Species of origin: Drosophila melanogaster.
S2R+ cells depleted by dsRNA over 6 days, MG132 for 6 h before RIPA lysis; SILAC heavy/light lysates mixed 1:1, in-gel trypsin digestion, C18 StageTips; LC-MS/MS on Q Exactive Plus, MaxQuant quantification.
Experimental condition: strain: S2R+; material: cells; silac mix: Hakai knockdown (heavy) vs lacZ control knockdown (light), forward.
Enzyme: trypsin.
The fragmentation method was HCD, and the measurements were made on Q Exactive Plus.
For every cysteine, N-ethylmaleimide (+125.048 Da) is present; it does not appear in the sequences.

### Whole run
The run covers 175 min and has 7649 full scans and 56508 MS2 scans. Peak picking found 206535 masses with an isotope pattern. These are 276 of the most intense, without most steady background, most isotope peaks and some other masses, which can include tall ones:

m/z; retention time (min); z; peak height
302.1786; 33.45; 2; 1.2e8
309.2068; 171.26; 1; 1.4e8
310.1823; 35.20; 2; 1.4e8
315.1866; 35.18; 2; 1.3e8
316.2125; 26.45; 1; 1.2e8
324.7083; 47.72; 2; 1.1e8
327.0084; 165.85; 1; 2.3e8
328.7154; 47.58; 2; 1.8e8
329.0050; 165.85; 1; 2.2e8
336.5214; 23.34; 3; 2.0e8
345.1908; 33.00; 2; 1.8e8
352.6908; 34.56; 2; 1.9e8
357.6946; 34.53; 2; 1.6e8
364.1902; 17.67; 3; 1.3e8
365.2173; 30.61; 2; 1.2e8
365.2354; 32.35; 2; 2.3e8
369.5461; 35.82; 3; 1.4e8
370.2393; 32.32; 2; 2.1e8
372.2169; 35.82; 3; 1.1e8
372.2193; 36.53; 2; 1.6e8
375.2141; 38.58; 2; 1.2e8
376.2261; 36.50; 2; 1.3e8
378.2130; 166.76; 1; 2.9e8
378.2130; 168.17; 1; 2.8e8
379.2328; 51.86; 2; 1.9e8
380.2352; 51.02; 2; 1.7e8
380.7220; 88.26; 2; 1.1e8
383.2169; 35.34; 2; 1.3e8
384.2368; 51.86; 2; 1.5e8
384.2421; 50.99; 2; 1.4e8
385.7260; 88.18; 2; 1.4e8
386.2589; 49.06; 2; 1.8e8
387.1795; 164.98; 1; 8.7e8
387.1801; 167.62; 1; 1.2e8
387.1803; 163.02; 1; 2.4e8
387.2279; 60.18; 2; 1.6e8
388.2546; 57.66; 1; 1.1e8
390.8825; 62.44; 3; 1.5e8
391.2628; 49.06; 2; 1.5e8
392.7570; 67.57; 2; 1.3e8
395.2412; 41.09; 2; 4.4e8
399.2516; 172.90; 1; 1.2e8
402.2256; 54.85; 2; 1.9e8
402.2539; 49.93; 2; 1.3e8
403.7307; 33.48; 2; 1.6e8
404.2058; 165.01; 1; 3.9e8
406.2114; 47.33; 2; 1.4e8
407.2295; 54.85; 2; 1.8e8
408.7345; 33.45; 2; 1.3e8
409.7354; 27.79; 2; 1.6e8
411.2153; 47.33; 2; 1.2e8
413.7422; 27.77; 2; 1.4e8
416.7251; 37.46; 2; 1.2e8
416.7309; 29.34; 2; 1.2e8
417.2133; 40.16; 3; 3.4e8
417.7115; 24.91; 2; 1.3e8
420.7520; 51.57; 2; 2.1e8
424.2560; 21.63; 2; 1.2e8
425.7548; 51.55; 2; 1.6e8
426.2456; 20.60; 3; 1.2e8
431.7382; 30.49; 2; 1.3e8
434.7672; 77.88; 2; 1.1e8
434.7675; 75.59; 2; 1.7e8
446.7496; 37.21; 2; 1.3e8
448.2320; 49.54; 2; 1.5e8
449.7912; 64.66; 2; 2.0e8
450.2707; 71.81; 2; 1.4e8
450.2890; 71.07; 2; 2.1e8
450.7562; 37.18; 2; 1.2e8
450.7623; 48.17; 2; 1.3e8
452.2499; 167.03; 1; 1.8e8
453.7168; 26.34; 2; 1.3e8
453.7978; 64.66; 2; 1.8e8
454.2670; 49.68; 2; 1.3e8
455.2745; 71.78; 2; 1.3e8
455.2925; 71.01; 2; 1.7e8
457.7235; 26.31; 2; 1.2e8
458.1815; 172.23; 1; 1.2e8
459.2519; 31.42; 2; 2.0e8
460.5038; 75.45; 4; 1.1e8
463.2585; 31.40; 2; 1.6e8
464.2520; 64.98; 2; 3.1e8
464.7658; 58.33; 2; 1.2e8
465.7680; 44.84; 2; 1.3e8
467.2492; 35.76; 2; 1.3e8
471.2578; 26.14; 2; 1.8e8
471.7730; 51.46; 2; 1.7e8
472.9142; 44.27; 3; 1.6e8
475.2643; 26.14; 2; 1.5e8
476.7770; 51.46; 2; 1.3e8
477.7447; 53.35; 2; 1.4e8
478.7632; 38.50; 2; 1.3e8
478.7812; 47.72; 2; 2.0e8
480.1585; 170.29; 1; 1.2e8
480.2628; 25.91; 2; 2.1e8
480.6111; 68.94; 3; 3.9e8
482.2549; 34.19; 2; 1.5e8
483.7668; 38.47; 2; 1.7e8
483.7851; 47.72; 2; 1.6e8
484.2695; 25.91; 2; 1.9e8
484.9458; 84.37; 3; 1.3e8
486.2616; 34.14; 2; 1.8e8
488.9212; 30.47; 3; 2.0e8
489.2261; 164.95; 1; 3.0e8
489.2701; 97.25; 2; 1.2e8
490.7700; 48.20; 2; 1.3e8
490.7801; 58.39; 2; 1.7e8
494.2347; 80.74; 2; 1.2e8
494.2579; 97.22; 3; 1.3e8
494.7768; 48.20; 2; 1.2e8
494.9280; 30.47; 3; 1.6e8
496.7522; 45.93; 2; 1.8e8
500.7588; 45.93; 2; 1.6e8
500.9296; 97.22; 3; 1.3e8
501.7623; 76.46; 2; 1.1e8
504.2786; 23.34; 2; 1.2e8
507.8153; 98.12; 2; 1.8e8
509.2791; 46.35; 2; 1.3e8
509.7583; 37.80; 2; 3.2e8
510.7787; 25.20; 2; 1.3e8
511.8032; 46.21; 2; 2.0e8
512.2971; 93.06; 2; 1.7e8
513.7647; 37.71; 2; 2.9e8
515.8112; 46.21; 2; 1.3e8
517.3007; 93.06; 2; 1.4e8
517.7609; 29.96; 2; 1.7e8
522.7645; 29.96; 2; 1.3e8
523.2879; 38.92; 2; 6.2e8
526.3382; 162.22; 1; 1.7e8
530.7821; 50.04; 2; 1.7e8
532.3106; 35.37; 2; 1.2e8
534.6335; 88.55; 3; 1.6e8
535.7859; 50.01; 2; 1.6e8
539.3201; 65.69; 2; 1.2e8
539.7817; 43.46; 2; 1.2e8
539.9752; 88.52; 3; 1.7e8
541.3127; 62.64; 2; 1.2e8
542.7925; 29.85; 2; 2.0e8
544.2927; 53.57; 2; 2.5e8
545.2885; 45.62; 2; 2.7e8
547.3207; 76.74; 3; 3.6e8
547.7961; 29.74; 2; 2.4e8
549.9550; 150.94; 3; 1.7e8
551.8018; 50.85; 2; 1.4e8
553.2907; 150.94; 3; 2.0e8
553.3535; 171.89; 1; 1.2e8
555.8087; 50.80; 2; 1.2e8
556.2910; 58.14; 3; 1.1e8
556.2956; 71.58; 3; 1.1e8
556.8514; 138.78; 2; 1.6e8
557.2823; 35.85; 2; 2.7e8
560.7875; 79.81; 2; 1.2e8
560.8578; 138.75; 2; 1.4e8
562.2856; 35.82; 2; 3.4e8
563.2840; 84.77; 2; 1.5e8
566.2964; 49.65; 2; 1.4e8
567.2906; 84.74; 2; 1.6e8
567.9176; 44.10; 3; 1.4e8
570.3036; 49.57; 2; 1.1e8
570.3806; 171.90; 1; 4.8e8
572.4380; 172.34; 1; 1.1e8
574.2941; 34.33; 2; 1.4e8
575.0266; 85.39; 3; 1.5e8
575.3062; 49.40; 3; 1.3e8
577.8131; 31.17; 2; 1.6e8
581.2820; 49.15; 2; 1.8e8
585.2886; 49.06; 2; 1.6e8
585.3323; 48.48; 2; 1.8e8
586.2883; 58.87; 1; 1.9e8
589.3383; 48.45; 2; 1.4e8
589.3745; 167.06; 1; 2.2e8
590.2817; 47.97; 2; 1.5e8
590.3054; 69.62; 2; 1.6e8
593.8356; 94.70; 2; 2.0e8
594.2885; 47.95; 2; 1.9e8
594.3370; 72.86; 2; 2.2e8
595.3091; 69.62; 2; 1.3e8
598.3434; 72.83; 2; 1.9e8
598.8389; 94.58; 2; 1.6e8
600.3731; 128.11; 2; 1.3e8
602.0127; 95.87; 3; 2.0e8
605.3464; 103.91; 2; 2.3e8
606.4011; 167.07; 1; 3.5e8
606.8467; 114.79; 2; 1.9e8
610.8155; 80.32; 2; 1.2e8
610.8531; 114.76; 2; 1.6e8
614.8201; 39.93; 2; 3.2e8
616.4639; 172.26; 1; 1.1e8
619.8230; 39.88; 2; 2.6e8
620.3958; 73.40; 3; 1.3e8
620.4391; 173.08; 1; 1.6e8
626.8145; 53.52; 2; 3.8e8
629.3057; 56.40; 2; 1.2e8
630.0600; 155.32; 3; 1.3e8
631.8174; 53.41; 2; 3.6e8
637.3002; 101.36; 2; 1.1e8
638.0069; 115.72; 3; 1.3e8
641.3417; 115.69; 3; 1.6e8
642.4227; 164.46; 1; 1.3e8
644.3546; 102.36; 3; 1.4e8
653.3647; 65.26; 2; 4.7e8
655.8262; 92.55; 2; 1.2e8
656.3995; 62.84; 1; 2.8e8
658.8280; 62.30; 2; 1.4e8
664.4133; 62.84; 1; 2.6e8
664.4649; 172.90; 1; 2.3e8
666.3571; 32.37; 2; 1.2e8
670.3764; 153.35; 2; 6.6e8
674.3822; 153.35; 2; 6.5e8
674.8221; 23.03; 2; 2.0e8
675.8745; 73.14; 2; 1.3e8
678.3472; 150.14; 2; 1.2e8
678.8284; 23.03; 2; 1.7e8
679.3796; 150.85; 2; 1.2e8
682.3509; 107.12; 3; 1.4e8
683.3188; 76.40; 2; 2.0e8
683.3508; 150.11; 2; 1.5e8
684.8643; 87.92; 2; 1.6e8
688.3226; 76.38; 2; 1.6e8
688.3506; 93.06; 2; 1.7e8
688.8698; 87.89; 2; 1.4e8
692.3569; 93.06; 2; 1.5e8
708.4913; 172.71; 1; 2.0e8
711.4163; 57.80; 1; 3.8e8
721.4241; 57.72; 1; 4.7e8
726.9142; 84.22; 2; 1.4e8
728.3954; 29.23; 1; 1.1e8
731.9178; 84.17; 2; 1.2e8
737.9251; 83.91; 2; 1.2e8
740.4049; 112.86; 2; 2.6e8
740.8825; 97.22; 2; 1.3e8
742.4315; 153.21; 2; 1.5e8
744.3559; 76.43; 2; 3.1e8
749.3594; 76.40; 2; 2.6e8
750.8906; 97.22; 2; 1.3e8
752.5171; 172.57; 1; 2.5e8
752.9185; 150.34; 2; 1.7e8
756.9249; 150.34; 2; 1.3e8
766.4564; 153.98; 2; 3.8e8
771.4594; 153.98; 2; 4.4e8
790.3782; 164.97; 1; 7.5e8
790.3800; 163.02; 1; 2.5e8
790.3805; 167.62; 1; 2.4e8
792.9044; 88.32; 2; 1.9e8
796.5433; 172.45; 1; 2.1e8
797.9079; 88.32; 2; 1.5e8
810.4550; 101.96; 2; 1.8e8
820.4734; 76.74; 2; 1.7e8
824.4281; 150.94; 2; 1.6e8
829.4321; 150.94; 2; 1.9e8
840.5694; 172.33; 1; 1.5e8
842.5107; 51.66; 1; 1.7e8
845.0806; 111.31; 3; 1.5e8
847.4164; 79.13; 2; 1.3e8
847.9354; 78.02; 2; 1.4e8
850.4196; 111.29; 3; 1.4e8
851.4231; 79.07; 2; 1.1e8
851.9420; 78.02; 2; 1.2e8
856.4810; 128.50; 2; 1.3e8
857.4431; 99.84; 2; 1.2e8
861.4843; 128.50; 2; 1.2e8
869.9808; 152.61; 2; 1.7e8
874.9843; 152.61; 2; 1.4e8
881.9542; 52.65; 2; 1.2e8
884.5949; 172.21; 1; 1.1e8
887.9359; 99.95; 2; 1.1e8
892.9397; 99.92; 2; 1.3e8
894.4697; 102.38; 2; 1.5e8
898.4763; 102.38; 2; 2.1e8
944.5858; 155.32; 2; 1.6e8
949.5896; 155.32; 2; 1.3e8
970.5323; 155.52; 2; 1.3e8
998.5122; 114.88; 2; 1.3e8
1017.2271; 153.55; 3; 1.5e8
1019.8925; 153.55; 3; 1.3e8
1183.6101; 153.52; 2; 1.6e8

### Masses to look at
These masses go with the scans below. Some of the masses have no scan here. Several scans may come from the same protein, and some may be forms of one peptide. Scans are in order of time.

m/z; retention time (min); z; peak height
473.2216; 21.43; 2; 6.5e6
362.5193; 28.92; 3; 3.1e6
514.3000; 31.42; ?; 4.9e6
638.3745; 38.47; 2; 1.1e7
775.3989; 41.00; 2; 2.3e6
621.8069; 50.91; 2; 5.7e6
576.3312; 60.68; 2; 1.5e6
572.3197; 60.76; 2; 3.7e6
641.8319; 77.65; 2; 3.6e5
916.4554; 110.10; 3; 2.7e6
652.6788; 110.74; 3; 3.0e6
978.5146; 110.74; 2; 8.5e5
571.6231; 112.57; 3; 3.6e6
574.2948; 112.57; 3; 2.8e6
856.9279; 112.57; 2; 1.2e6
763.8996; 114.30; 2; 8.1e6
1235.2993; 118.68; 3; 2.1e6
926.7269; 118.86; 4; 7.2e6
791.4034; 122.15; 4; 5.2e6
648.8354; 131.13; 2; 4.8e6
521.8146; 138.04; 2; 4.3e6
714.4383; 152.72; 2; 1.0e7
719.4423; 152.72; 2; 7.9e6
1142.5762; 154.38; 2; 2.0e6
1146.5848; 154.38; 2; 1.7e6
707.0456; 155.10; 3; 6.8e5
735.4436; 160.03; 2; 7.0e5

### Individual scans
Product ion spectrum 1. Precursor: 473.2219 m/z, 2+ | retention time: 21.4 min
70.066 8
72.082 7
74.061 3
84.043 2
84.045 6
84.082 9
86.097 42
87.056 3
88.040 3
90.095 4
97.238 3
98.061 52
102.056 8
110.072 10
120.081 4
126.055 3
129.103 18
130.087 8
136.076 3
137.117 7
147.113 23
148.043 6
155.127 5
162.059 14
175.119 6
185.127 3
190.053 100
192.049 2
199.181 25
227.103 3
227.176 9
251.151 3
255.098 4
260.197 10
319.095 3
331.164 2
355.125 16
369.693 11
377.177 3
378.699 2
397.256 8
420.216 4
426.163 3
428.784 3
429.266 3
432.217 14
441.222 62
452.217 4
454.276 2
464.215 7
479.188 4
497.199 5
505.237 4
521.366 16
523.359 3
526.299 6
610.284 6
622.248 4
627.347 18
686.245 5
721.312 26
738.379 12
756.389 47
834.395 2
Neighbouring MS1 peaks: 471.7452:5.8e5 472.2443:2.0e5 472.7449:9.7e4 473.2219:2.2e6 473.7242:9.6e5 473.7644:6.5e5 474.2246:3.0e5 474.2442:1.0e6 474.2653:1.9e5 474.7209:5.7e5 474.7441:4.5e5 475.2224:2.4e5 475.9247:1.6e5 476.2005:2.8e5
Likeliest peptide: [+42.0106]-M[+15.9949]ETEHLK (prob. 0.99)
Protein: Chaperone Ric-8 (ric8a, Q9W358)
Fragment assignments: 74.061 T immonium, 84.045 E-H2O immonium, 84.082 K-NH3 immonium, 86.097 L/I immonium, 102.056 E immonium, 110.072 H immonium, 129.103 y1-H2O, 130.087 y1-NH3, 147.113 y1, 162.059 a1, 190.053 b1, 251.151 int HL, 255.098 b2-CH4SO, 260.197 y2, 319.095 b2, 369.693 y6-H2O^2, 378.699 y6^2, 397.256 y3, 441.222 p-CH4SO^2, 464.215 p-H2O^2, 497.199 int ETEH, 526.299 y4, 622.248 b5-CH4SO, 627.347 y5, 686.245 b5, 738.379 y6-H2O, 756.389 y6

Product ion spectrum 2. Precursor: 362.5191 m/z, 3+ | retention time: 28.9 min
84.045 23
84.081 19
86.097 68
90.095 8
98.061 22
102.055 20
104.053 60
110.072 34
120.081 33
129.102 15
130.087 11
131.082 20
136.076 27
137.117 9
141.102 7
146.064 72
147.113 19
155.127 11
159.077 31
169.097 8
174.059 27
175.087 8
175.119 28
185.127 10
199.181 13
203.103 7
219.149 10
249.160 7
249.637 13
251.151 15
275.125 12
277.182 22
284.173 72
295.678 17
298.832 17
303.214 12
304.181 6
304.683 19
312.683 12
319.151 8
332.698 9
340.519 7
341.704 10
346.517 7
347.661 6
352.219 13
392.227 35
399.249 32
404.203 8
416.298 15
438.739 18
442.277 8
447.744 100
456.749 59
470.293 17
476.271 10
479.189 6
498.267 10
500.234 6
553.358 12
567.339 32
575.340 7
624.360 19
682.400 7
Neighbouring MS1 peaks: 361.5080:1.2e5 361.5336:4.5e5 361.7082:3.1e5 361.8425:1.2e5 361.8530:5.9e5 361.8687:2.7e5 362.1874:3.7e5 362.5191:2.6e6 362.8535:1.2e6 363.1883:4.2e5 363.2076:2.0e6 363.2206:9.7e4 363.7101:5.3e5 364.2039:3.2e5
Likeliest peptide: [+42.0106]-METEHLKR (prob. 0.99)
Protein: Chaperone Ric-8 (ric8a, Q9W358)
Fragment assignments: 84.045 E-H2O immonium, 84.081 K-NH3 immonium, 86.097 L/I immonium, 102.055 E immonium, 104.053 M immonium, 110.072 H immonium, 146.064 a1, 174.059 b1, 175.119 y1, 251.151 int HL, 277.182 y4^2, 303.214 y2, 332.698 y5-H2O^2, 341.704 y5^2, 392.227 y6^2, 416.298 y3, 447.744 y7-H2O^2, 456.749 y7^2, 553.358 y4, 682.400 y5

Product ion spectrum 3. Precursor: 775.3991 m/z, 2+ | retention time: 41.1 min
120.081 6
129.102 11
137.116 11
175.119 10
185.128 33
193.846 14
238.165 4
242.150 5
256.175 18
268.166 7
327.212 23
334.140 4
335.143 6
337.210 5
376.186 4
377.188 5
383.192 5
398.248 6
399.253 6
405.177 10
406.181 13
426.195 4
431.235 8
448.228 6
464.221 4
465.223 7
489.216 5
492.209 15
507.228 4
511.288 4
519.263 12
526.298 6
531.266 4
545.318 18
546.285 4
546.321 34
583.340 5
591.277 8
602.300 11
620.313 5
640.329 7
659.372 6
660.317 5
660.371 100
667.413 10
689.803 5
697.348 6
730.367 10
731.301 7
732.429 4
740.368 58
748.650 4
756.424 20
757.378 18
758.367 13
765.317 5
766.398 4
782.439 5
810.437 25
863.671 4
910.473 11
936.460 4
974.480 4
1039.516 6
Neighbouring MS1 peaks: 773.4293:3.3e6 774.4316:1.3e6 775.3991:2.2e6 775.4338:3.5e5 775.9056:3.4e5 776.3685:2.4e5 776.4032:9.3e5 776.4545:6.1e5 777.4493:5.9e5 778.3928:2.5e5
Likeliest peptide: not identified

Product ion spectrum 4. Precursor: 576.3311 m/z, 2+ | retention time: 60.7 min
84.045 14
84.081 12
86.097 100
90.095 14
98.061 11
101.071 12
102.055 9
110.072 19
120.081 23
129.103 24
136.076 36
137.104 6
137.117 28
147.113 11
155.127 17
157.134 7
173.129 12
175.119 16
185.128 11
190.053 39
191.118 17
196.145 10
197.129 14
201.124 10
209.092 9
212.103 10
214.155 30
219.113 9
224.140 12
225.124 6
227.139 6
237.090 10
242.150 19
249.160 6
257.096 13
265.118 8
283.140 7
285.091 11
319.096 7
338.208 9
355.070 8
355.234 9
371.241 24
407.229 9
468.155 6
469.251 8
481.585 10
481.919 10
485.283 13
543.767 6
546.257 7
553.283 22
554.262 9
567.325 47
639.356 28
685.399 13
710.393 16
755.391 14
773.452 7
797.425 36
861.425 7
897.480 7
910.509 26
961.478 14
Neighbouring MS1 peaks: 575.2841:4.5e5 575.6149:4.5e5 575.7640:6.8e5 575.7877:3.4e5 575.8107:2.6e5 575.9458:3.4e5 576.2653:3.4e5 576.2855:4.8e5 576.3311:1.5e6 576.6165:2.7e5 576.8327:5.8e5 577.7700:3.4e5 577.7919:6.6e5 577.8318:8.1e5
Likeliest peptide: QLLSAGIDQAK[+8.0142] (prob. 0.99)
Protein: CDC45L (Cdc45, O96989)
Fragment assignments: 84.045 Q-NH3 immonium, 86.097 L/I immonium, 101.071 a1, 137.117 y1-H2O, 155.127 y1, 214.155 a2, 224.140 b2-H2O, 225.124 b2-NH3, 242.150 b2, 338.208 b3-NH3, 355.234 b3, 469.251 y4, 567.325 p-H2O^2, 639.356 y6, 710.393 y7, 797.425 y8, 910.509 y9

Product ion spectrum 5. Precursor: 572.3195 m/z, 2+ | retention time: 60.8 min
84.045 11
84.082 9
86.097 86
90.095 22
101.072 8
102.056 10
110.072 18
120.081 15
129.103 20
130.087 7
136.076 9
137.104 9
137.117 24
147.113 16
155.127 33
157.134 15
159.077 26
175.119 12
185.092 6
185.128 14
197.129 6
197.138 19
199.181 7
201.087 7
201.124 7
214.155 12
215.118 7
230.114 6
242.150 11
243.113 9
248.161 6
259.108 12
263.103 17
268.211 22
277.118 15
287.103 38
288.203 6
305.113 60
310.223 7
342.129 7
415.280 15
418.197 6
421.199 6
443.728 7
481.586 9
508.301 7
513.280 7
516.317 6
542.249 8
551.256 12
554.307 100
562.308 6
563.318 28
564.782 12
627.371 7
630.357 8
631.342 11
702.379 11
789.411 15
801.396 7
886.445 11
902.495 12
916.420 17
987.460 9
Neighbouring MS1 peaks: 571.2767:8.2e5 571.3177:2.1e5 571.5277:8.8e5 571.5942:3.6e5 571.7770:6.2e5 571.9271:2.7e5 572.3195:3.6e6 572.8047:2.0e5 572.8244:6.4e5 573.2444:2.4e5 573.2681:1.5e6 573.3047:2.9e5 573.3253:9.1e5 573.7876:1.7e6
Compared with scan 4, this peptide measures about 8.02 Da lighter. The peaks in common include that scan's b2. Moved by the same mass: scan 4's y6 to 631.342, y7 to 702.379, y8 to 789.411, y9 to 902.495.
Likeliest peptide: QLLSAGIDQAK (prob. 0.85)
Protein: CDC45L (Cdc45, O96989)
Fragment assignments: 84.045 Q-NH3 immonium, 84.082 K-NH3 immonium, 86.097 L/I immonium, 101.072 a1, 129.103 y1-H2O, 130.087 y1-NH3, 147.113 y1, 201.124 y2-NH3, 214.155 a2, 242.150 b2, 563.318 p-H2O^2, 631.342 y6, 702.379 y7, 789.411 y8, 902.495 y9

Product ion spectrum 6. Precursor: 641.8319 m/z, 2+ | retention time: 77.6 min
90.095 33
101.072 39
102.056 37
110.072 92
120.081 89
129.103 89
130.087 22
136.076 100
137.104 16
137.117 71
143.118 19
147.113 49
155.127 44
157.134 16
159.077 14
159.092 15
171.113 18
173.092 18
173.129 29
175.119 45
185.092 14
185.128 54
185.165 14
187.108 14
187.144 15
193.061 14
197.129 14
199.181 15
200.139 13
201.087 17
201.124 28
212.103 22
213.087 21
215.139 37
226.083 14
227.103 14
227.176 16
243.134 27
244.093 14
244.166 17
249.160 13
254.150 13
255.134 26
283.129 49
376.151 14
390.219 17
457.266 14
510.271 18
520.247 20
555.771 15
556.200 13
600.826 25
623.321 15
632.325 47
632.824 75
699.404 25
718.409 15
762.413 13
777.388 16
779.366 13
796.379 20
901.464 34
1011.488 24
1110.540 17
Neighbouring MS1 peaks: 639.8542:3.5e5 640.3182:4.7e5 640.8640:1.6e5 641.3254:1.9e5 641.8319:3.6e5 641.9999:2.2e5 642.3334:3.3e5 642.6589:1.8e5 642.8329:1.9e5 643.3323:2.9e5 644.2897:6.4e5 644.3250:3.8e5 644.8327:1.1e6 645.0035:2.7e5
Likeliest peptide: QTYGAM[+15.9949]DLVLR (prob. 0.35)
Protein: CDC45L (Cdc45, O96989), if the peptide is right
Fragment assignments: 101.072 a1, 136.076 Y immonium, 175.119 y1, 212.103 b2-H2O, 213.087 b2-NH3, 376.151 b3-NH3, 632.824 p-H2O^2, 762.413 y6

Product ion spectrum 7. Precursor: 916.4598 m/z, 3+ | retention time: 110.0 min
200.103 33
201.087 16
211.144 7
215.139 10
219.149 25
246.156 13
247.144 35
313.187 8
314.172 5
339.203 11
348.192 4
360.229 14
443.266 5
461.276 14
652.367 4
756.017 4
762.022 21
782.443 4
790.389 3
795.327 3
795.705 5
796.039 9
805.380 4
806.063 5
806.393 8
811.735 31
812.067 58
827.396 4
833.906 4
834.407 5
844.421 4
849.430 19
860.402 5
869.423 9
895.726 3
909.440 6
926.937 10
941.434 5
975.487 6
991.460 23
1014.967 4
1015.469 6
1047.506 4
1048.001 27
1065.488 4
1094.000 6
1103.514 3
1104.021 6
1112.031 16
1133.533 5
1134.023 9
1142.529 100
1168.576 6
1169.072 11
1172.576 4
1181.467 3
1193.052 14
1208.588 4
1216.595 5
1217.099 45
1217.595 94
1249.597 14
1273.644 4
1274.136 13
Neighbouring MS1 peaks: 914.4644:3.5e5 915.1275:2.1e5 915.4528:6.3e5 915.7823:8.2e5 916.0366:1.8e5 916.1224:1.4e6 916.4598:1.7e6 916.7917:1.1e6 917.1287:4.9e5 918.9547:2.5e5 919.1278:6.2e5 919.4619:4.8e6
Likeliest peptide: unknown

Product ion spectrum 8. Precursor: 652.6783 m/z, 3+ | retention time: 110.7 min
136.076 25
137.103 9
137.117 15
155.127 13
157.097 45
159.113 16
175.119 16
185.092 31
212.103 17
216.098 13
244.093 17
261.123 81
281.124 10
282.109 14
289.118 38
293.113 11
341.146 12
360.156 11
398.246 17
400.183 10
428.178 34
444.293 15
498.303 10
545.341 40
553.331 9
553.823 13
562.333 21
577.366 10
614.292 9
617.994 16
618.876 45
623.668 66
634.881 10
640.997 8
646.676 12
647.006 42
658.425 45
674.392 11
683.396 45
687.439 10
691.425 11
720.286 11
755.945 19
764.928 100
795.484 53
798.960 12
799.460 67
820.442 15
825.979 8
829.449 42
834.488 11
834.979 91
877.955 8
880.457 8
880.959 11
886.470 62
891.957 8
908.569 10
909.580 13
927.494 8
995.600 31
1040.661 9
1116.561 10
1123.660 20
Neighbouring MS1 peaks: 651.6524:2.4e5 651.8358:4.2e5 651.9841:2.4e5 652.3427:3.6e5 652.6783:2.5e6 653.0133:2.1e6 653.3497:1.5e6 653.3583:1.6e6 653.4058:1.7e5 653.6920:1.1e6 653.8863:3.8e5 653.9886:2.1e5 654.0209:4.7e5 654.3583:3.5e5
Likeliest peptide: SPNEYEIQSLHLTGVLR (prob. 0.99)
Protein: Chaperone Ric-8 (ric8a, Q9W358)
Fragment assignments: 136.076 Y immonium, 157.097 a2, 175.119 y1, 185.092 b2, 212.103 int PN, 216.098 int QS, 244.093 int NE, 281.124 b3-H2O, 282.109 b3-NH3, 293.113 int EY, 341.146 int PNE, 398.246 y7^2, 400.183 a4, 428.178 b4, 444.293 y4, 498.303 y9^2, 545.341 y5, 553.331 y10-H2O^2, 553.823 y10-NH3^2, 562.333 y10^2, 618.876 y11^2, 623.668 y16^3, 646.676 p-H2O^3, 647.006 p-NH3^3, 658.425 y6, 674.392 y12-H2O^2, 683.396 y12^2, 720.286 b6, 764.928 y13^2, 795.484 y7, 820.442 y14-H2O^2, 829.449 y14^2, 877.955 y15-NH3^2, 886.470 y15^2, 908.569 y8, 995.600 y9, 1123.660 y10

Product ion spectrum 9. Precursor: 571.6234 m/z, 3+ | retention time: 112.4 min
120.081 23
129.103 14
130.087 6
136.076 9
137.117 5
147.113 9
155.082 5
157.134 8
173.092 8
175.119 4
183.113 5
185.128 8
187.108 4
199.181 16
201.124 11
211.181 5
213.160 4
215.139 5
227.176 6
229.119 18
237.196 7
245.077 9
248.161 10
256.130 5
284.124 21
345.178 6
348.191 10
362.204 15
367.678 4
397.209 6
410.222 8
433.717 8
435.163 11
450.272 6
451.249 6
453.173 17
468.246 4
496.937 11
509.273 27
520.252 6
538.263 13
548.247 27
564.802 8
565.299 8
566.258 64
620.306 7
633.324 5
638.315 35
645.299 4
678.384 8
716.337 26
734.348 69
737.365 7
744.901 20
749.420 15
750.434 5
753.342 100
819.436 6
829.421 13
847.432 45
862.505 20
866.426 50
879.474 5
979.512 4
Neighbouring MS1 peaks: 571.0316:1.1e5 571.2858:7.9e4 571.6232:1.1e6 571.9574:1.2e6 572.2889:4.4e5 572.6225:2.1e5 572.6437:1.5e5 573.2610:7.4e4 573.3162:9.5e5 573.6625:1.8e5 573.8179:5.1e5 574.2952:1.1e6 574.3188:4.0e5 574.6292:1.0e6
Likeliest peptide: EADHIPAILDEFNTK (prob. 0.99)
Protein: Chaperone Ric-8 (ric8a, Q9W358)
Fragment assignments: 120.081 F immonium, 129.103 y1-H2O, 130.087 y1-NH3, 147.113 y1, 157.134 int AI-CO, 173.092 a2, 185.128 int AI, 199.181 int IL-CO, 201.124 int LD-CO, 227.176 int IL, 229.119 int LD, 245.077 int DE, 248.161 y2, 345.178 y3-NH3, 362.204 y3, 367.678 b7^2, 433.717 y7^2, 435.163 b4-H2O, 453.173 b4, 509.273 y4, 538.263 a5, 548.247 b5-H2O, 565.299 y10-H2O^2, 566.258 b5, 620.306 y5-H2O, 638.315 y5, 645.299 b6-H2O, 716.337 b7-H2O, 734.348 b7, 753.342 y6, 819.436 a8, 829.421 b8-H2O, 847.432 b8, 866.426 y7, 979.512 y8

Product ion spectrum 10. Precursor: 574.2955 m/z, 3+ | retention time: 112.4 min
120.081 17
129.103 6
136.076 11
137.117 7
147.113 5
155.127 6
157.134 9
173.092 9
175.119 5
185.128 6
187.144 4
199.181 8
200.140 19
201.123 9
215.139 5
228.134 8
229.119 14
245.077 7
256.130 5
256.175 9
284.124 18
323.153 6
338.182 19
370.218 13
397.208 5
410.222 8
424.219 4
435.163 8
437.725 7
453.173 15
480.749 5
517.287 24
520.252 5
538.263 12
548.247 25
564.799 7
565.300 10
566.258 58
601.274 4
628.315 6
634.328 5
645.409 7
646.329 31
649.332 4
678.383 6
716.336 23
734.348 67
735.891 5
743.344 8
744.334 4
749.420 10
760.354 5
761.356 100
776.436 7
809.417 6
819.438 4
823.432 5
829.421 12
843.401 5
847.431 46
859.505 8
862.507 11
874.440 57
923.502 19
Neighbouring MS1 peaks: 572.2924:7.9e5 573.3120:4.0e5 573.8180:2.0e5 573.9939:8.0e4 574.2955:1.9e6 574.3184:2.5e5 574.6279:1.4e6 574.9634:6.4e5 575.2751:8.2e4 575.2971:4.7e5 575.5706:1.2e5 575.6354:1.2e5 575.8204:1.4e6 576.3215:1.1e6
Relative to scan 9, the neutral mass is about 8.02 Da heavier. Shared peaks include scan 9's b4, b5, b7 and b8. Shifted by that mass: scan 9's y1 to 155.127, y2 to 256.175, y3 to 370.218, y4 to 517.287, y5 to 646.329.
Likeliest peptide: EADHIPAILDEFNTK[+8.0142] (prob. 0.99)
Protein: Chaperone Ric-8 (ric8a, Q9W358)
Fragment assignments: 120.081 F immonium, 137.117 y1-H2O, 155.127 y1, 157.134 int AI-CO, 173.092 a2, 185.128 int AI, 201.123 int LD-CO, 229.119 int LD, 245.077 int DE, 256.175 y2, 323.153 b6-H2O^2, 370.218 y3, 424.219 b8^2, 435.163 b4-H2O, 437.725 y7^2, 453.173 b4, 517.287 y4, 538.263 a5, 548.247 b5-H2O, 566.258 b5, 628.315 y5-H2O, 646.329 y5, 716.336 b7-H2O, 734.348 b7, 743.344 y6-H2O, 744.334 y6-NH3, 761.356 y6, 819.438 a8, 829.421 b8-H2O, 847.431 b8, 874.440 y7

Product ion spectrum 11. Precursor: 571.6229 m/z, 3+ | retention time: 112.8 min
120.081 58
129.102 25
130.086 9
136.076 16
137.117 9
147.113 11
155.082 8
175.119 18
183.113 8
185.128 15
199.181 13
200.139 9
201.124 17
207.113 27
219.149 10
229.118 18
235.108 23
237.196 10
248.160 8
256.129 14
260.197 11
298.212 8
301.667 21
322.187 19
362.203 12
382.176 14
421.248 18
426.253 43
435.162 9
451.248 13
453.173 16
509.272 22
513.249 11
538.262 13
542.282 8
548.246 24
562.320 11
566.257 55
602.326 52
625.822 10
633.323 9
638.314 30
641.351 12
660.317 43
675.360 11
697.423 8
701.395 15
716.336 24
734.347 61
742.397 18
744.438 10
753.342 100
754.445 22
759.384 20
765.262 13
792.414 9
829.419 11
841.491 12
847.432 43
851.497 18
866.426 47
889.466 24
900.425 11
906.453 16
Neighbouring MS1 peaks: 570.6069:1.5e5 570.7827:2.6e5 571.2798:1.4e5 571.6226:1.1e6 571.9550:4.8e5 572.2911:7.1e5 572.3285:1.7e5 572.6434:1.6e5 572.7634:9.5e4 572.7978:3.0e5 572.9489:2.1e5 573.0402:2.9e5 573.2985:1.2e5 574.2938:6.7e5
Same precursor as scan 9 and at about the same time. Recurring here: scan 9's b8, y1, y2, y3, y4, y5, y6 and y7.
Likeliest peptide: EADHIPAILDEFNTK (prob. 0.99)
Protein: Chaperone Ric-8 (ric8a, Q9W358)
Fragment assignments: 120.081 F immonium, 129.102 y1-H2O, 130.086 y1-NH3, 147.113 y1, 185.128 int AI, 201.124 int LD-CO, 229.118 int LD, 248.160 y2, 298.212 int AIL, 362.203 y3, 435.162 b4-H2O, 453.173 b4, 509.272 y4, 538.262 a5, 548.246 b5-H2O, 566.257 b5, 638.314 y5, 716.336 b7-H2O, 734.347 b7, 753.342 y6, 792.414 y14^2, 829.419 b8-H2O, 847.432 b8, 866.426 y7

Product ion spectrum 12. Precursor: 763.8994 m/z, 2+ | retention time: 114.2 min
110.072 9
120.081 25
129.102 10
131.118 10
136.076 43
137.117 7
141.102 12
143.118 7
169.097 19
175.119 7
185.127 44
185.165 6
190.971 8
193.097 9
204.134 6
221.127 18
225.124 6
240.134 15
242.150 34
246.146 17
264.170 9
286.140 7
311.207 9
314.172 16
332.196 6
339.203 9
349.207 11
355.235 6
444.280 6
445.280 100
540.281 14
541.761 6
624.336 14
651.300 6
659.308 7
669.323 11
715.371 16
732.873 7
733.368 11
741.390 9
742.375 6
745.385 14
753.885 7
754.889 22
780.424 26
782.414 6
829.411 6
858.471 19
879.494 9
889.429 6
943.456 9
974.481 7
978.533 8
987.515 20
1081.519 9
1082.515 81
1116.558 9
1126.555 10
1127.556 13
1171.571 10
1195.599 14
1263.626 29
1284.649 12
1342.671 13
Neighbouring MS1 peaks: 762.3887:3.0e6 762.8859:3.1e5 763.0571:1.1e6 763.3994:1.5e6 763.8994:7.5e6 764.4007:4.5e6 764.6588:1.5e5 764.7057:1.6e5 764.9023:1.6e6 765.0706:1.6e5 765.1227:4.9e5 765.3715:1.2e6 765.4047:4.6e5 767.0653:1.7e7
Likeliest peptide: LQIDLNGLTYM[+15.9949]TK at M+1 (prob. 0.60)
Protein: Chaperone Ric-8 (ric8a, Q9W358), if the peptide is right
Fragment assignments: 129.102 y1-H2O, 136.076 Y immonium, 225.124 b2-NH3, 242.150 b2, 355.235 b3, 659.308 y5, 754.889 p-NH3^2, 829.411 y7, 943.456 y8, 1171.571 y10, 1284.649 y11

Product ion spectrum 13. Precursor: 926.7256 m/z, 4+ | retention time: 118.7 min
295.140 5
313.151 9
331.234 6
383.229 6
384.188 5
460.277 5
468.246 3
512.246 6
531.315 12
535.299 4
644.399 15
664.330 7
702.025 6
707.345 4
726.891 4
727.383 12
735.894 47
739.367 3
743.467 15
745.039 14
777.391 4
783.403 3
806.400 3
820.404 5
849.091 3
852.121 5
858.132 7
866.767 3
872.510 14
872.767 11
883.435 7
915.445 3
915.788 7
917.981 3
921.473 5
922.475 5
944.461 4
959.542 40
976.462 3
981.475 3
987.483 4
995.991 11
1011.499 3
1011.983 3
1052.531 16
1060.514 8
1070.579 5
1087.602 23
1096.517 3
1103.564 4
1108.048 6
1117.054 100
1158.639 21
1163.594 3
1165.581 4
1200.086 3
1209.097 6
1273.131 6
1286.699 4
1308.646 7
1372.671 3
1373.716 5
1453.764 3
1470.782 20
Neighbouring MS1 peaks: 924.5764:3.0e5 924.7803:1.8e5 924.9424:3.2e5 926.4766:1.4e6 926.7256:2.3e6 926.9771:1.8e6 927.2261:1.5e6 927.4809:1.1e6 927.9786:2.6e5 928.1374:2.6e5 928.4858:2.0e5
Likeliest peptide: LPATPDELKQEEREEPQLEPSQAQSEVIAEALK at M+1 (prob. 0.99)
Protein: Chaperone Ric-8 (ric8a, Q9W358)
Fragment assignments: 295.140 int PSQ-H2O, 313.151 int PSQ, 331.234 y3, 383.229 b4, 384.188 int PSQA, 460.277 y4, 468.246 int EPQL, 512.246 int REEP, 531.315 y5, 535.299 y10-H2O^2, 644.399 y6, 664.330 b17^3, 702.025 b18^3, 726.891 y14-H2O^2, 727.383 y14-NH3^2, 735.894 y14^2, 743.467 y7, 745.039 b19^3, 777.391 b20^3, 806.400 b21^3, 849.091 b22^3, 872.510 y8, 872.767 b23^3, 883.435 b15^2, 915.445 b24^3, 915.788 b24^3 isotope, 944.461 b25^3, 959.542 y9, 987.483 b26^3, 995.991 b17^2, 1052.531 b18^2, 1070.579 y10-NH3, 1087.602 y10, 1108.048 b19-H2O^2, 1117.054 b19^2, 1158.639 y11, 1165.581 b20^2, 1200.086 b21-H2O^2, 1209.097 b21^2, 1273.131 b22^2, 1286.699 y12, 1308.646 b23^2, 1372.671 b24^2, 1453.764 y14-NH3, 1470.782 y14

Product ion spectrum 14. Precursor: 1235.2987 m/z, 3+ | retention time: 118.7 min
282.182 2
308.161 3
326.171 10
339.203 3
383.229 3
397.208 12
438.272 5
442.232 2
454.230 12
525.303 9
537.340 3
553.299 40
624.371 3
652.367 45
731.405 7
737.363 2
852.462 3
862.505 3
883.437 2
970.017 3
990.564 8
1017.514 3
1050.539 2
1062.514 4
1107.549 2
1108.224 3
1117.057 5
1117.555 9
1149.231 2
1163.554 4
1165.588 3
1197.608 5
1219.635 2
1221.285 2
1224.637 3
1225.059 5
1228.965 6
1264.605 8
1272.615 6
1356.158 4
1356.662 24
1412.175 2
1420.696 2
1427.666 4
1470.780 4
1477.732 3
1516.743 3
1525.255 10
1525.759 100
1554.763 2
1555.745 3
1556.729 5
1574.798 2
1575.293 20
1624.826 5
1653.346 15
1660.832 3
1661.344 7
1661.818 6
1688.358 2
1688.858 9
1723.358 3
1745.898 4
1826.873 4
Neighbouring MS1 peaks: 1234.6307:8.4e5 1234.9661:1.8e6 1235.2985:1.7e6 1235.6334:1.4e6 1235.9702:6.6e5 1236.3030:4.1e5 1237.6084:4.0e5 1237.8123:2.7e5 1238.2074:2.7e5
Likeliest peptide: LPATPDELKQEEREEPQLEPSQAQSEVIAEALK at M+1 (prob. 0.60)
Protein: Chaperone Ric-8 (ric8a, Q9W358), if the peptide is right
Fragment assignments: 282.182 b3, 383.229 b4, 883.437 b15^2, 1117.057 b19^2, 1117.555 b19^2 isotope, 1165.588 b20^2, 1228.965 p-H2O^3, 1264.605 b22-NH3^2, 1470.780 y14, 1660.832 y29^2, 1661.344 y29^2 isotope

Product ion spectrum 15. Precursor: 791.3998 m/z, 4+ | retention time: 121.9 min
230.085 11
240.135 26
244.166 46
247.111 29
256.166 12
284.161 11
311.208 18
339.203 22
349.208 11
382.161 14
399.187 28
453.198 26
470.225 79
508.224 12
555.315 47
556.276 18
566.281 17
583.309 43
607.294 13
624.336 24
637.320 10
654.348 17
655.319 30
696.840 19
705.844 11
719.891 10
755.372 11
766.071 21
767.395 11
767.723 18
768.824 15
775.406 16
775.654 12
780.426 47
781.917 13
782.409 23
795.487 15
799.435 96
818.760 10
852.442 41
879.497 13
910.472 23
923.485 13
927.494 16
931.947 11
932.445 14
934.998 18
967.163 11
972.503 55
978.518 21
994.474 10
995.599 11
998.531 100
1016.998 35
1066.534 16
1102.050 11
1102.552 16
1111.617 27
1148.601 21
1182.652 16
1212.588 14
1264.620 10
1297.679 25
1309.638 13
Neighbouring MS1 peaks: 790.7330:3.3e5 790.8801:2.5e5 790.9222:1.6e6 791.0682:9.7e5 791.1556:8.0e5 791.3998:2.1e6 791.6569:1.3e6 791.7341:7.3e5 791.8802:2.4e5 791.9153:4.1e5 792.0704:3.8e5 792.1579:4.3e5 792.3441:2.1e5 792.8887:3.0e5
Likeliest peptide: VM[+15.9949]FNVTSAPDKSPNEYEIQSLHLTGVLR at M+1 (prob. 0.70) / VM[+15.9949]FN[+0.9840]VTSAPDKSPNEYEIQSLHLTGVLR (prob. 0.10)
Either deamidation, or the instrument picked a heavier isotope.
Protein: Chaperone Ric-8 (ric8a, Q9W358), if the peptide is right
Fragment assignments for the leading candidate: 247.111 b2, 508.224 b4, 607.294 b5, 766.071 y20^3, 795.487 y7, 818.760 y22^3, 852.442 y23^3, 923.485 y25^3, 934.998 y16^2, 972.503 y26^3, 978.518 y17^2, 995.599 y9, 1148.601 y20^2

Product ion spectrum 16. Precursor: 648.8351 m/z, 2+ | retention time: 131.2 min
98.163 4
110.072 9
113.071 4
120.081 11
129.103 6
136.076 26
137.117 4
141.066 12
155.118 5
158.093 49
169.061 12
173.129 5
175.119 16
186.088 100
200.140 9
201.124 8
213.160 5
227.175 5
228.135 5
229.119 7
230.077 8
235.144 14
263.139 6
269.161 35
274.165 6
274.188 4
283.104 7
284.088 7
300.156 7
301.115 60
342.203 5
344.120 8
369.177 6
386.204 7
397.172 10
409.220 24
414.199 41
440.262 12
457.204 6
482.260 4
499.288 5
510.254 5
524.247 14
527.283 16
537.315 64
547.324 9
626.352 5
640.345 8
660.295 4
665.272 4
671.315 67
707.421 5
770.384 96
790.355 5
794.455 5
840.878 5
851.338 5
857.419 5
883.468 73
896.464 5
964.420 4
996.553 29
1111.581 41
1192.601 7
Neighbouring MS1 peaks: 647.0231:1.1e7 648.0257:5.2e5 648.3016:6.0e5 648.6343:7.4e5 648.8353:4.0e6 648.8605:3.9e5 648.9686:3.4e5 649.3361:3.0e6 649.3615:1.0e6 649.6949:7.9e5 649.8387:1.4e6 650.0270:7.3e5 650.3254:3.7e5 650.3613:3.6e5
Likeliest peptide: NADLLVFDSFR (prob. 0.99)
Protein: Chaperone Ric-8 (ric8a, Q9W358)
Fragment assignments: 120.081 F immonium, 158.093 a2, 169.061 b2-NH3, 175.119 y1, 186.088 b2, 201.124 int DL-CO, 213.160 int LV, 227.175 int LL, 229.119 int DL, 283.104 b3-H2O, 284.088 b3-NH3, 300.156 int ADL, 301.115 b3, 342.203 int DLL, 386.204 a4, 397.172 b4-NH3, 409.220 y3, 414.199 b4, 499.288 a5, 510.254 b5-NH3, 524.247 y4, 527.283 b5, 626.352 b6, 671.315 y5, 770.384 y6, 883.468 y7, 996.553 y8, 1111.581 y9

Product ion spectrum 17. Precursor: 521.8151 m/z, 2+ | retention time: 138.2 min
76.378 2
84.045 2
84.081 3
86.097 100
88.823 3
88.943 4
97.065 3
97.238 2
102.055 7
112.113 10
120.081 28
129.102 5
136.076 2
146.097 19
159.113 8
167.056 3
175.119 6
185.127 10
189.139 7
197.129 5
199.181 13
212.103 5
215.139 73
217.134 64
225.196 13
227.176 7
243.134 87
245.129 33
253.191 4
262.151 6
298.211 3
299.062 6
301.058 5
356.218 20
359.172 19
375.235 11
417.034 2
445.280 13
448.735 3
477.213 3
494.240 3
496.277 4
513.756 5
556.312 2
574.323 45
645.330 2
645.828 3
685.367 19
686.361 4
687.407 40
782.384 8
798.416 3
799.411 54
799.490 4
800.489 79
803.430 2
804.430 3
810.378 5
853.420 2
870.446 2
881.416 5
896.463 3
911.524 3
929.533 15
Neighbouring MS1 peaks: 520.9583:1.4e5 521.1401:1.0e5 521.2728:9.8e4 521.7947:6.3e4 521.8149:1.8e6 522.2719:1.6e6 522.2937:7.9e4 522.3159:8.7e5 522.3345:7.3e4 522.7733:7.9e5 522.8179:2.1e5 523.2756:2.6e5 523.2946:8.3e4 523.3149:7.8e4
Likeliest peptide: no reliable match

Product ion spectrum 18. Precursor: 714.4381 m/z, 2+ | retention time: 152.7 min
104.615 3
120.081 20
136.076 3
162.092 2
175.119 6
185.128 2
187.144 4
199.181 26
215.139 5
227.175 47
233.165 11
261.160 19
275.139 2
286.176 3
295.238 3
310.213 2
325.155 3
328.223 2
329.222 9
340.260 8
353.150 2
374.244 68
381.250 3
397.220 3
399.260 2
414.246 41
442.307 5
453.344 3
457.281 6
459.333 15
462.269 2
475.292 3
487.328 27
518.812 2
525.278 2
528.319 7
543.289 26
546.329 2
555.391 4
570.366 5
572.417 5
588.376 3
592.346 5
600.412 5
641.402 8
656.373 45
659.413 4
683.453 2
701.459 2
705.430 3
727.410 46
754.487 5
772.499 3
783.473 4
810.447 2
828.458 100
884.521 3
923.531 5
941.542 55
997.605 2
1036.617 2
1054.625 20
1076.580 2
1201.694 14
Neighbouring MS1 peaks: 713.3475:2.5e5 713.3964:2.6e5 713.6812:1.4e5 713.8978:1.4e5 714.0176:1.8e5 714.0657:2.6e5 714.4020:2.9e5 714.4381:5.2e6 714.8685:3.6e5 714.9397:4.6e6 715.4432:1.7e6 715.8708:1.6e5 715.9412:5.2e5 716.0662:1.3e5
Likeliest peptide: LLFLLTALEPAAR (prob. 0.99)
Protein: Chaperone Ric-8 (ric8a, Q9W358)
Fragment assignments: 120.081 F immonium, 175.119 y1, 185.128 int AL, 187.144 int LT-CO, 199.181 a2, 215.139 int LT, 227.175 b2, 233.165 int LF-CO, 261.160 int LF, 286.176 int LTA, 310.213 int LLT-H2O, 328.223 int LLT, 374.244 b3, 397.220 y4-NH3, 399.260 int LLTA, 414.246 y4, 459.333 a4, 462.269 y9-H2O^2, 475.292 int FLLT, 487.328 b4, 518.812 y10-H2O^2, 525.278 y5-H2O, 543.289 y5, 572.417 a5, 592.346 y11-H2O^2, 600.412 b5, 656.373 y6, 683.453 b6-H2O, 701.459 b6, 705.430 p-H2O^2, 727.410 y7, 754.487 b7-H2O, 772.499 b7, 810.447 y8-H2O, 828.458 y8, 923.531 y9-H2O, 941.542 y9, 1036.617 y10-H2O, 1054.625 y10, 1201.694 y11

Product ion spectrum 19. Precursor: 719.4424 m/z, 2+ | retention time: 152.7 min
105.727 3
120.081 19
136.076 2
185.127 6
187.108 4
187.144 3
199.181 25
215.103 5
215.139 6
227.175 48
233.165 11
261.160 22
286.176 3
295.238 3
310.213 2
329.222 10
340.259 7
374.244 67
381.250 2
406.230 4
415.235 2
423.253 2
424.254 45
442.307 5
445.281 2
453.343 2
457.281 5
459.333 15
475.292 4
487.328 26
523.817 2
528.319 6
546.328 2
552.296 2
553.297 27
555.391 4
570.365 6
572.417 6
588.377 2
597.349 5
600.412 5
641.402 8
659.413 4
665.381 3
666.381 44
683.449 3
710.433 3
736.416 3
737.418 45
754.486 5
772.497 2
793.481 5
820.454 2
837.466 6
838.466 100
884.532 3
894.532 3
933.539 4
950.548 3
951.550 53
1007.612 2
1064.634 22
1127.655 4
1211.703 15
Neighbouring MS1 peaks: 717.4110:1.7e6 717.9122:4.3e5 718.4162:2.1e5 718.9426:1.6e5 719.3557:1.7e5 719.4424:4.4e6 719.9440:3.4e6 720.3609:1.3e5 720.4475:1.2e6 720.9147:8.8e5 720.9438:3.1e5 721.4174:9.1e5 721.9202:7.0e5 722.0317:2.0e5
Against scan 18, this peptide measures about 10.01 Da heavier. The peaks in common include that scan's b2, b3, b4, b5 and b7. Moved by the same mass: that scan's y1 to 185.127, y4 to 424.254, y5 to 553.297, y6 to 666.381, y7 to 737.418.
Likeliest peptide: LLFLLTALEPAAR[+10.0083] (prob. 0.99)
Protein: Chaperone Ric-8 (ric8a, Q9W358)
Fragment assignments: 120.081 F immonium, 185.127 y1, 187.144 int LT-CO, 199.181 a2, 215.139 int LT, 227.175 b2, 233.165 int LF-CO, 261.160 int LF, 286.176 int LTA, 374.244 b3, 424.254 y4, 459.333 a4, 475.292 int FLLT, 487.328 b4, 523.817 y10-H2O^2, 553.297 y5, 572.417 a5, 597.349 y11-H2O^2, 600.412 b5, 666.381 y6, 683.449 b6-H2O, 710.433 p-H2O^2, 737.418 y7, 754.486 b7-H2O, 772.497 b7, 820.454 y8-H2O, 838.466 y8, 933.539 y9-H2O, 951.550 y9, 1064.634 y10, 1211.703 y11

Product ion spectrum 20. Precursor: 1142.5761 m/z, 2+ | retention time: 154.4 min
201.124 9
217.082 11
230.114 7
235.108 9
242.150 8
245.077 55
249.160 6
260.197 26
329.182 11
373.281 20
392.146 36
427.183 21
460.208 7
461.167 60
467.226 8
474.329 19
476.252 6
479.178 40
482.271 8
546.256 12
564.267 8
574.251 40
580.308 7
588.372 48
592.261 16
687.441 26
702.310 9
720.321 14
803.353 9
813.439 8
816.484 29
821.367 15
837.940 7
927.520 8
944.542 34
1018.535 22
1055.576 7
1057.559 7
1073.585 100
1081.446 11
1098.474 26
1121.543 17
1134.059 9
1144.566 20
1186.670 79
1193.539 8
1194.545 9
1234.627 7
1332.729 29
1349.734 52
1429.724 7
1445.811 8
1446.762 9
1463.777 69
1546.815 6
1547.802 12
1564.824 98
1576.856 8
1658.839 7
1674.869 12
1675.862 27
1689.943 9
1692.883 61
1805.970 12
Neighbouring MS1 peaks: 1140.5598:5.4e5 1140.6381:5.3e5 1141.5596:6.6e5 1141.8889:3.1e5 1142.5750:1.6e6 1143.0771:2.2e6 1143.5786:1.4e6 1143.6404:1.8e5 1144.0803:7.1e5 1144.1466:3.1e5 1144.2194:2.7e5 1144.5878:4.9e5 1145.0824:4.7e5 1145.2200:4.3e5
Likeliest peptide: DEFSLQTNYIEQEVNTLLK (prob. 0.99)
Protein: Chaperone Ric-8 (ric8a, Q9W358)
Fragment assignments: 201.124 int SL, 217.082 a2, 230.114 int QT, 235.108 int FS, 242.150 int LQ, 245.077 b2, 260.197 y2, 329.182 int SLQ, 373.281 y3, 392.146 b3, 461.167 b4-H2O, 474.329 y4, 476.252 int FSLQ, 479.178 b4, 564.267 a5, 574.251 b5-H2O, 588.372 y5, 592.261 b5, 687.441 y6, 702.310 b6-H2O, 720.321 b6, 803.353 b7-H2O, 816.484 y7, 821.367 b7, 837.940 y14-H2O^2, 927.520 y8-NH3, 944.542 y8, 1055.576 y9-H2O, 1073.585 y9, 1081.446 b9-NH3, 1098.474 b9, 1134.059 p-NH3^2, 1186.670 y10, 1193.539 b10-H2O, 1194.545 b10-H2O isotope, 1349.734 y11, 1446.762 y12-NH3, 1463.777 y12, 1546.815 y13-H2O, 1547.802 y13-NH3, 1564.824 y13, 1674.869 y14-H2O, 1675.862 y14-NH3, 1692.883 y14, 1805.970 y15

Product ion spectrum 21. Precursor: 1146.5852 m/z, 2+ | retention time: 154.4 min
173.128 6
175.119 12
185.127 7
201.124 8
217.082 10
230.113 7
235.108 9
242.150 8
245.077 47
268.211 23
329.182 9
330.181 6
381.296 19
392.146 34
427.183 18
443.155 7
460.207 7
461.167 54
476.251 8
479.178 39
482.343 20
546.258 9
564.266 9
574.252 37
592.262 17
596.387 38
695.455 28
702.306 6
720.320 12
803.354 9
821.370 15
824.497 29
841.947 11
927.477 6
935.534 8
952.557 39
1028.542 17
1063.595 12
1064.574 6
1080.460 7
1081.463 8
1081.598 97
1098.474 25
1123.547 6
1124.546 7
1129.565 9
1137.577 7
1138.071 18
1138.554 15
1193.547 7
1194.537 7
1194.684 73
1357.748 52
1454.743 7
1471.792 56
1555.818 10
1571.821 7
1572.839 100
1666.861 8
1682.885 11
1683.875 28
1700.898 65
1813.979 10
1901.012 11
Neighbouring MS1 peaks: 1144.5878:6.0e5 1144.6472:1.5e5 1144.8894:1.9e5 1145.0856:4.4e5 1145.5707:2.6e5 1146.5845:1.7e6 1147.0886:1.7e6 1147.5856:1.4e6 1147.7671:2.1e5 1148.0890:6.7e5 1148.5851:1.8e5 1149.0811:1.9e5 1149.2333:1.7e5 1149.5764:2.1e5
Compared with scan 20, this peptide measures about 8.02 Da heavier. Shared peaks include scan 20's b2, b3, b4, b5, b6, b7 and b9. Moved by the same mass: scan 20's y2 to 268.211, y3 to 381.296, y4 to 482.343, y5 to 596.387, y6 to 695.455.
Likeliest peptide: DEFSLQTNYIEQEVNTLLK[+8.0142] (prob. 0.99)
Protein: Chaperone Ric-8 (ric8a, Q9W358)
Fragment assignments: 173.128 int SL-CO, 201.124 int SL, 217.082 a2, 230.113 int QT, 235.108 int FS, 242.150 int LQ, 245.077 b2, 268.211 y2, 329.182 int SLQ, 381.296 y3, 392.146 b3, 461.167 b4-H2O, 476.251 int FSLQ, 479.178 b4, 482.343 y4, 564.266 a5, 574.252 b5-H2O, 592.262 b5, 596.387 y5, 695.455 y6, 702.306 b6-H2O, 720.320 b6, 803.354 b7-H2O, 821.370 b7, 824.497 y7, 841.947 y14-H2O^2, 935.534 y8-NH3, 952.557 y8, 1063.595 y9-H2O, 1064.574 y9-NH3, 1080.460 b9-H2O, 1081.463 b9-H2O isotope, 1081.598 y9, 1098.474 b9, 1137.577 p-H2O^2, 1138.071 p-NH3^2, 1193.547 b10-H2O, 1194.537 b10-NH3, 1194.684 y10, 1357.748 y11, 1471.792 y12, 1555.818 y13-NH3, 1572.839 y13, 1682.885 y14-H2O, 1683.875 y14-NH3, 1700.898 y14, 1813.979 y15, 1901.012 y16

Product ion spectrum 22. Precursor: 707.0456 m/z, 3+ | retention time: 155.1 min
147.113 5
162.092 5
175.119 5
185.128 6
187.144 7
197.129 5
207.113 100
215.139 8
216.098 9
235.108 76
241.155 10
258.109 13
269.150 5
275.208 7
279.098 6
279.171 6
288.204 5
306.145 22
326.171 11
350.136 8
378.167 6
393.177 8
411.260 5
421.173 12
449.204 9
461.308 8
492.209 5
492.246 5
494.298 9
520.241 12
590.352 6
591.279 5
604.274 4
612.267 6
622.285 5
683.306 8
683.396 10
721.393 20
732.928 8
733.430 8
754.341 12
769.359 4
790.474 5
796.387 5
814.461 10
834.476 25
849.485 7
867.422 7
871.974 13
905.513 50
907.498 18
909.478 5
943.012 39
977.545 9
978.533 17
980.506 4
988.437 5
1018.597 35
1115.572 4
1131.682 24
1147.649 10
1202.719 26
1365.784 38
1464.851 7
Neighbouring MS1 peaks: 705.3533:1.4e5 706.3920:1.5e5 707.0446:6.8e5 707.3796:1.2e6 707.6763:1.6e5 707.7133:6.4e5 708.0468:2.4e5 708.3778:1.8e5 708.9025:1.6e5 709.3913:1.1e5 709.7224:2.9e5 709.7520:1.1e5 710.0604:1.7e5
Likeliest peptide: YAAADYVYALLAIMESVKK (prob. 0.99)
Protein: CDC45L (Cdc45, O96989)
Fragment assignments: 147.113 y1, 185.128 int AL, 207.113 a2, 235.108 b2, 258.109 int AAD, 275.208 y2, 279.098 int DY, 306.145 b3, 350.136 int ADY, 378.167 int DYV, 421.173 int AADY, 449.204 int ADYV, 461.308 y4, 492.209 b5, 590.352 y5, 683.396 y12^2, 721.393 y6, 732.928 y13^2, 733.430 y13^2 isotope, 754.341 b7, 814.461 y14^2, 834.476 y7, 871.974 y15^2, 905.513 y8, 907.498 y16^2, 943.012 y17^2, 978.533 y18^2, 988.437 b9, 1018.597 y9, 1131.682 y10, 1202.719 y11, 1365.784 y12, 1464.851 y13

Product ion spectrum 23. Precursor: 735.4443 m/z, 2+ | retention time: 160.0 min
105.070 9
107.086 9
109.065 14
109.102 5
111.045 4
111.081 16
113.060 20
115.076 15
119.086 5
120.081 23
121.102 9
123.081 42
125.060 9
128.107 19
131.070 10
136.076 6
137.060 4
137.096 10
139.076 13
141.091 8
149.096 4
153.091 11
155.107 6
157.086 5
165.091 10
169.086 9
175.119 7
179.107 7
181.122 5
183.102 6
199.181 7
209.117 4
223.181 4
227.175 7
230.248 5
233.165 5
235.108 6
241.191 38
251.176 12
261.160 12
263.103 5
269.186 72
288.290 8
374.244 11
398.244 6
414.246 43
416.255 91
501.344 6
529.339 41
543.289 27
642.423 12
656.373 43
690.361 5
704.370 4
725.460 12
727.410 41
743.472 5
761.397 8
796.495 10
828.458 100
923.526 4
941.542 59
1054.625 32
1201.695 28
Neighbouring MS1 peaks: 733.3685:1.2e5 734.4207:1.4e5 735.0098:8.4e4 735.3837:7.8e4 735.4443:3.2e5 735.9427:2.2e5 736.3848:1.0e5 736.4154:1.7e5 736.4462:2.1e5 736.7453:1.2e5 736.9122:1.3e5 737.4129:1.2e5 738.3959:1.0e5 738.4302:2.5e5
Compared with scan 18, this peptide measures about 42.01 Da heavier. The peaks in common include scan 18's y4, y5, y6, y7, y8, y9, y10 and y11. Moved by the same mass: that scan's b2 to 269.186, b3 to 416.255, b4 to 529.339, b5 to 642.423, b6 to 743.472.
Likeliest peptide: [+42.0106]-LLFLLTALEPAAR (prob. 0.75)
Protein: Chaperone Ric-8 (ric8a, Q9W358), if the peptide is right
Fragment assignments: 120.081 F immonium, 128.107 a1, 175.119 y1, 199.181 int LL-CO, 227.175 int LL, 233.165 int LF-CO, 241.191 a2, 251.176 b2-H2O, 261.160 int LF, 269.186 b2, 374.244 int LFL, 398.244 b3-H2O, 414.246 y4, 416.255 b3, 501.344 a4, 529.339 b4, 543.289 y5, 642.423 b5, 656.373 y6, 725.460 b6-H2O, 727.410 y7, 743.472 b6, 796.495 b7-H2O, 828.458 y8, 923.526 y9-H2O, 941.542 y9, 1054.625 y10, 1201.695 y11

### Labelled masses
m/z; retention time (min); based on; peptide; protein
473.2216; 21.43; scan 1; [+42.0106]-M[+15.9949]ETEHLK; ric8a
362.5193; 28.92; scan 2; [+42.0106]-METEHLKR; ric8a
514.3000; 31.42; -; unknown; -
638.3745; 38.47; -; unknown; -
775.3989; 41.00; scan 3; unknown; -
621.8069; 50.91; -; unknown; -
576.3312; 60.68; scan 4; QLLSAGIDQAK[+8.0142]; Cdc45
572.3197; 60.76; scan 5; QLLSAGIDQAK; Cdc45
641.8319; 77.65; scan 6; QTYGAM[+15.9949]DLVLR (only a guess); Cdc45, if the peptide is right
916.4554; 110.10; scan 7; unknown; -
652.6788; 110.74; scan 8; SPNEYEIQSLHLTGVLR; ric8a
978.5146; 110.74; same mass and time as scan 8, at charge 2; SPNEYEIQSLHLTGVLR; ric8a
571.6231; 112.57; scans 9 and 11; EADHIPAILDEFNTK; ric8a
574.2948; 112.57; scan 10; EADHIPAILDEFNTK[+8.0142]; ric8a
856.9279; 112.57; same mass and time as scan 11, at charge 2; EADHIPAILDEFNTK; ric8a
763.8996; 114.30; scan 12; LQIDLNGLTYM[+15.9949]TK at M+1 (uncertain); ric8a, if the peptide is right
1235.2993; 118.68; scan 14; LPATPDELKQEEREEPQLEPSQAQSEVIAEALK at M+1 (uncertain); ric8a, if the peptide is right
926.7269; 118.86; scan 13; LPATPDELKQEEREEPQLEPSQAQSEVIAEALK at M+1; ric8a
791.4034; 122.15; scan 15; VM[+15.9949]FNVTSAPDKSPNEYEIQSLHLTGVLR at M+1 (uncertain); ric8a, if the peptide is right
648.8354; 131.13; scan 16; NADLLVFDSFR; ric8a
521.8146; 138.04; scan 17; unknown; -
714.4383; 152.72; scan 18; LLFLLTALEPAAR; ric8a
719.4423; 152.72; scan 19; LLFLLTALEPAAR[+10.0083]; ric8a
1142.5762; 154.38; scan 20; DEFSLQTNYIEQEVNTLLK; ric8a
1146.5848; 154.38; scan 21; DEFSLQTNYIEQEVNTLLK[+8.0142]; ric8a
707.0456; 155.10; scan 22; YAAADYVYALLAIMESVKK; Cdc45
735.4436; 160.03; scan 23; [+42.0106]-LLFLLTALEPAAR (uncertain); ric8a, if the peptide is right

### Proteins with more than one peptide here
- Scans 1, 2, 8, 9, 10, 11, 13, 16, 18, 19, 20 and 21: 8 peptides of Chaperone Ric-8 (ric8a, Q9W358). These scans cover residues 1-8, 13-38, 76-94, 105-137, 183-195 and 246-262 of its 573 residues. Scans 12, 14, 15 and 23 may belong here too.
- Scans 4, 5 and 22: 2 peptides of CDC45L (Cdc45, O96989). These scans cover residues 384-402 and 423-433 of its 575 residues. Scan 6 may belong here too.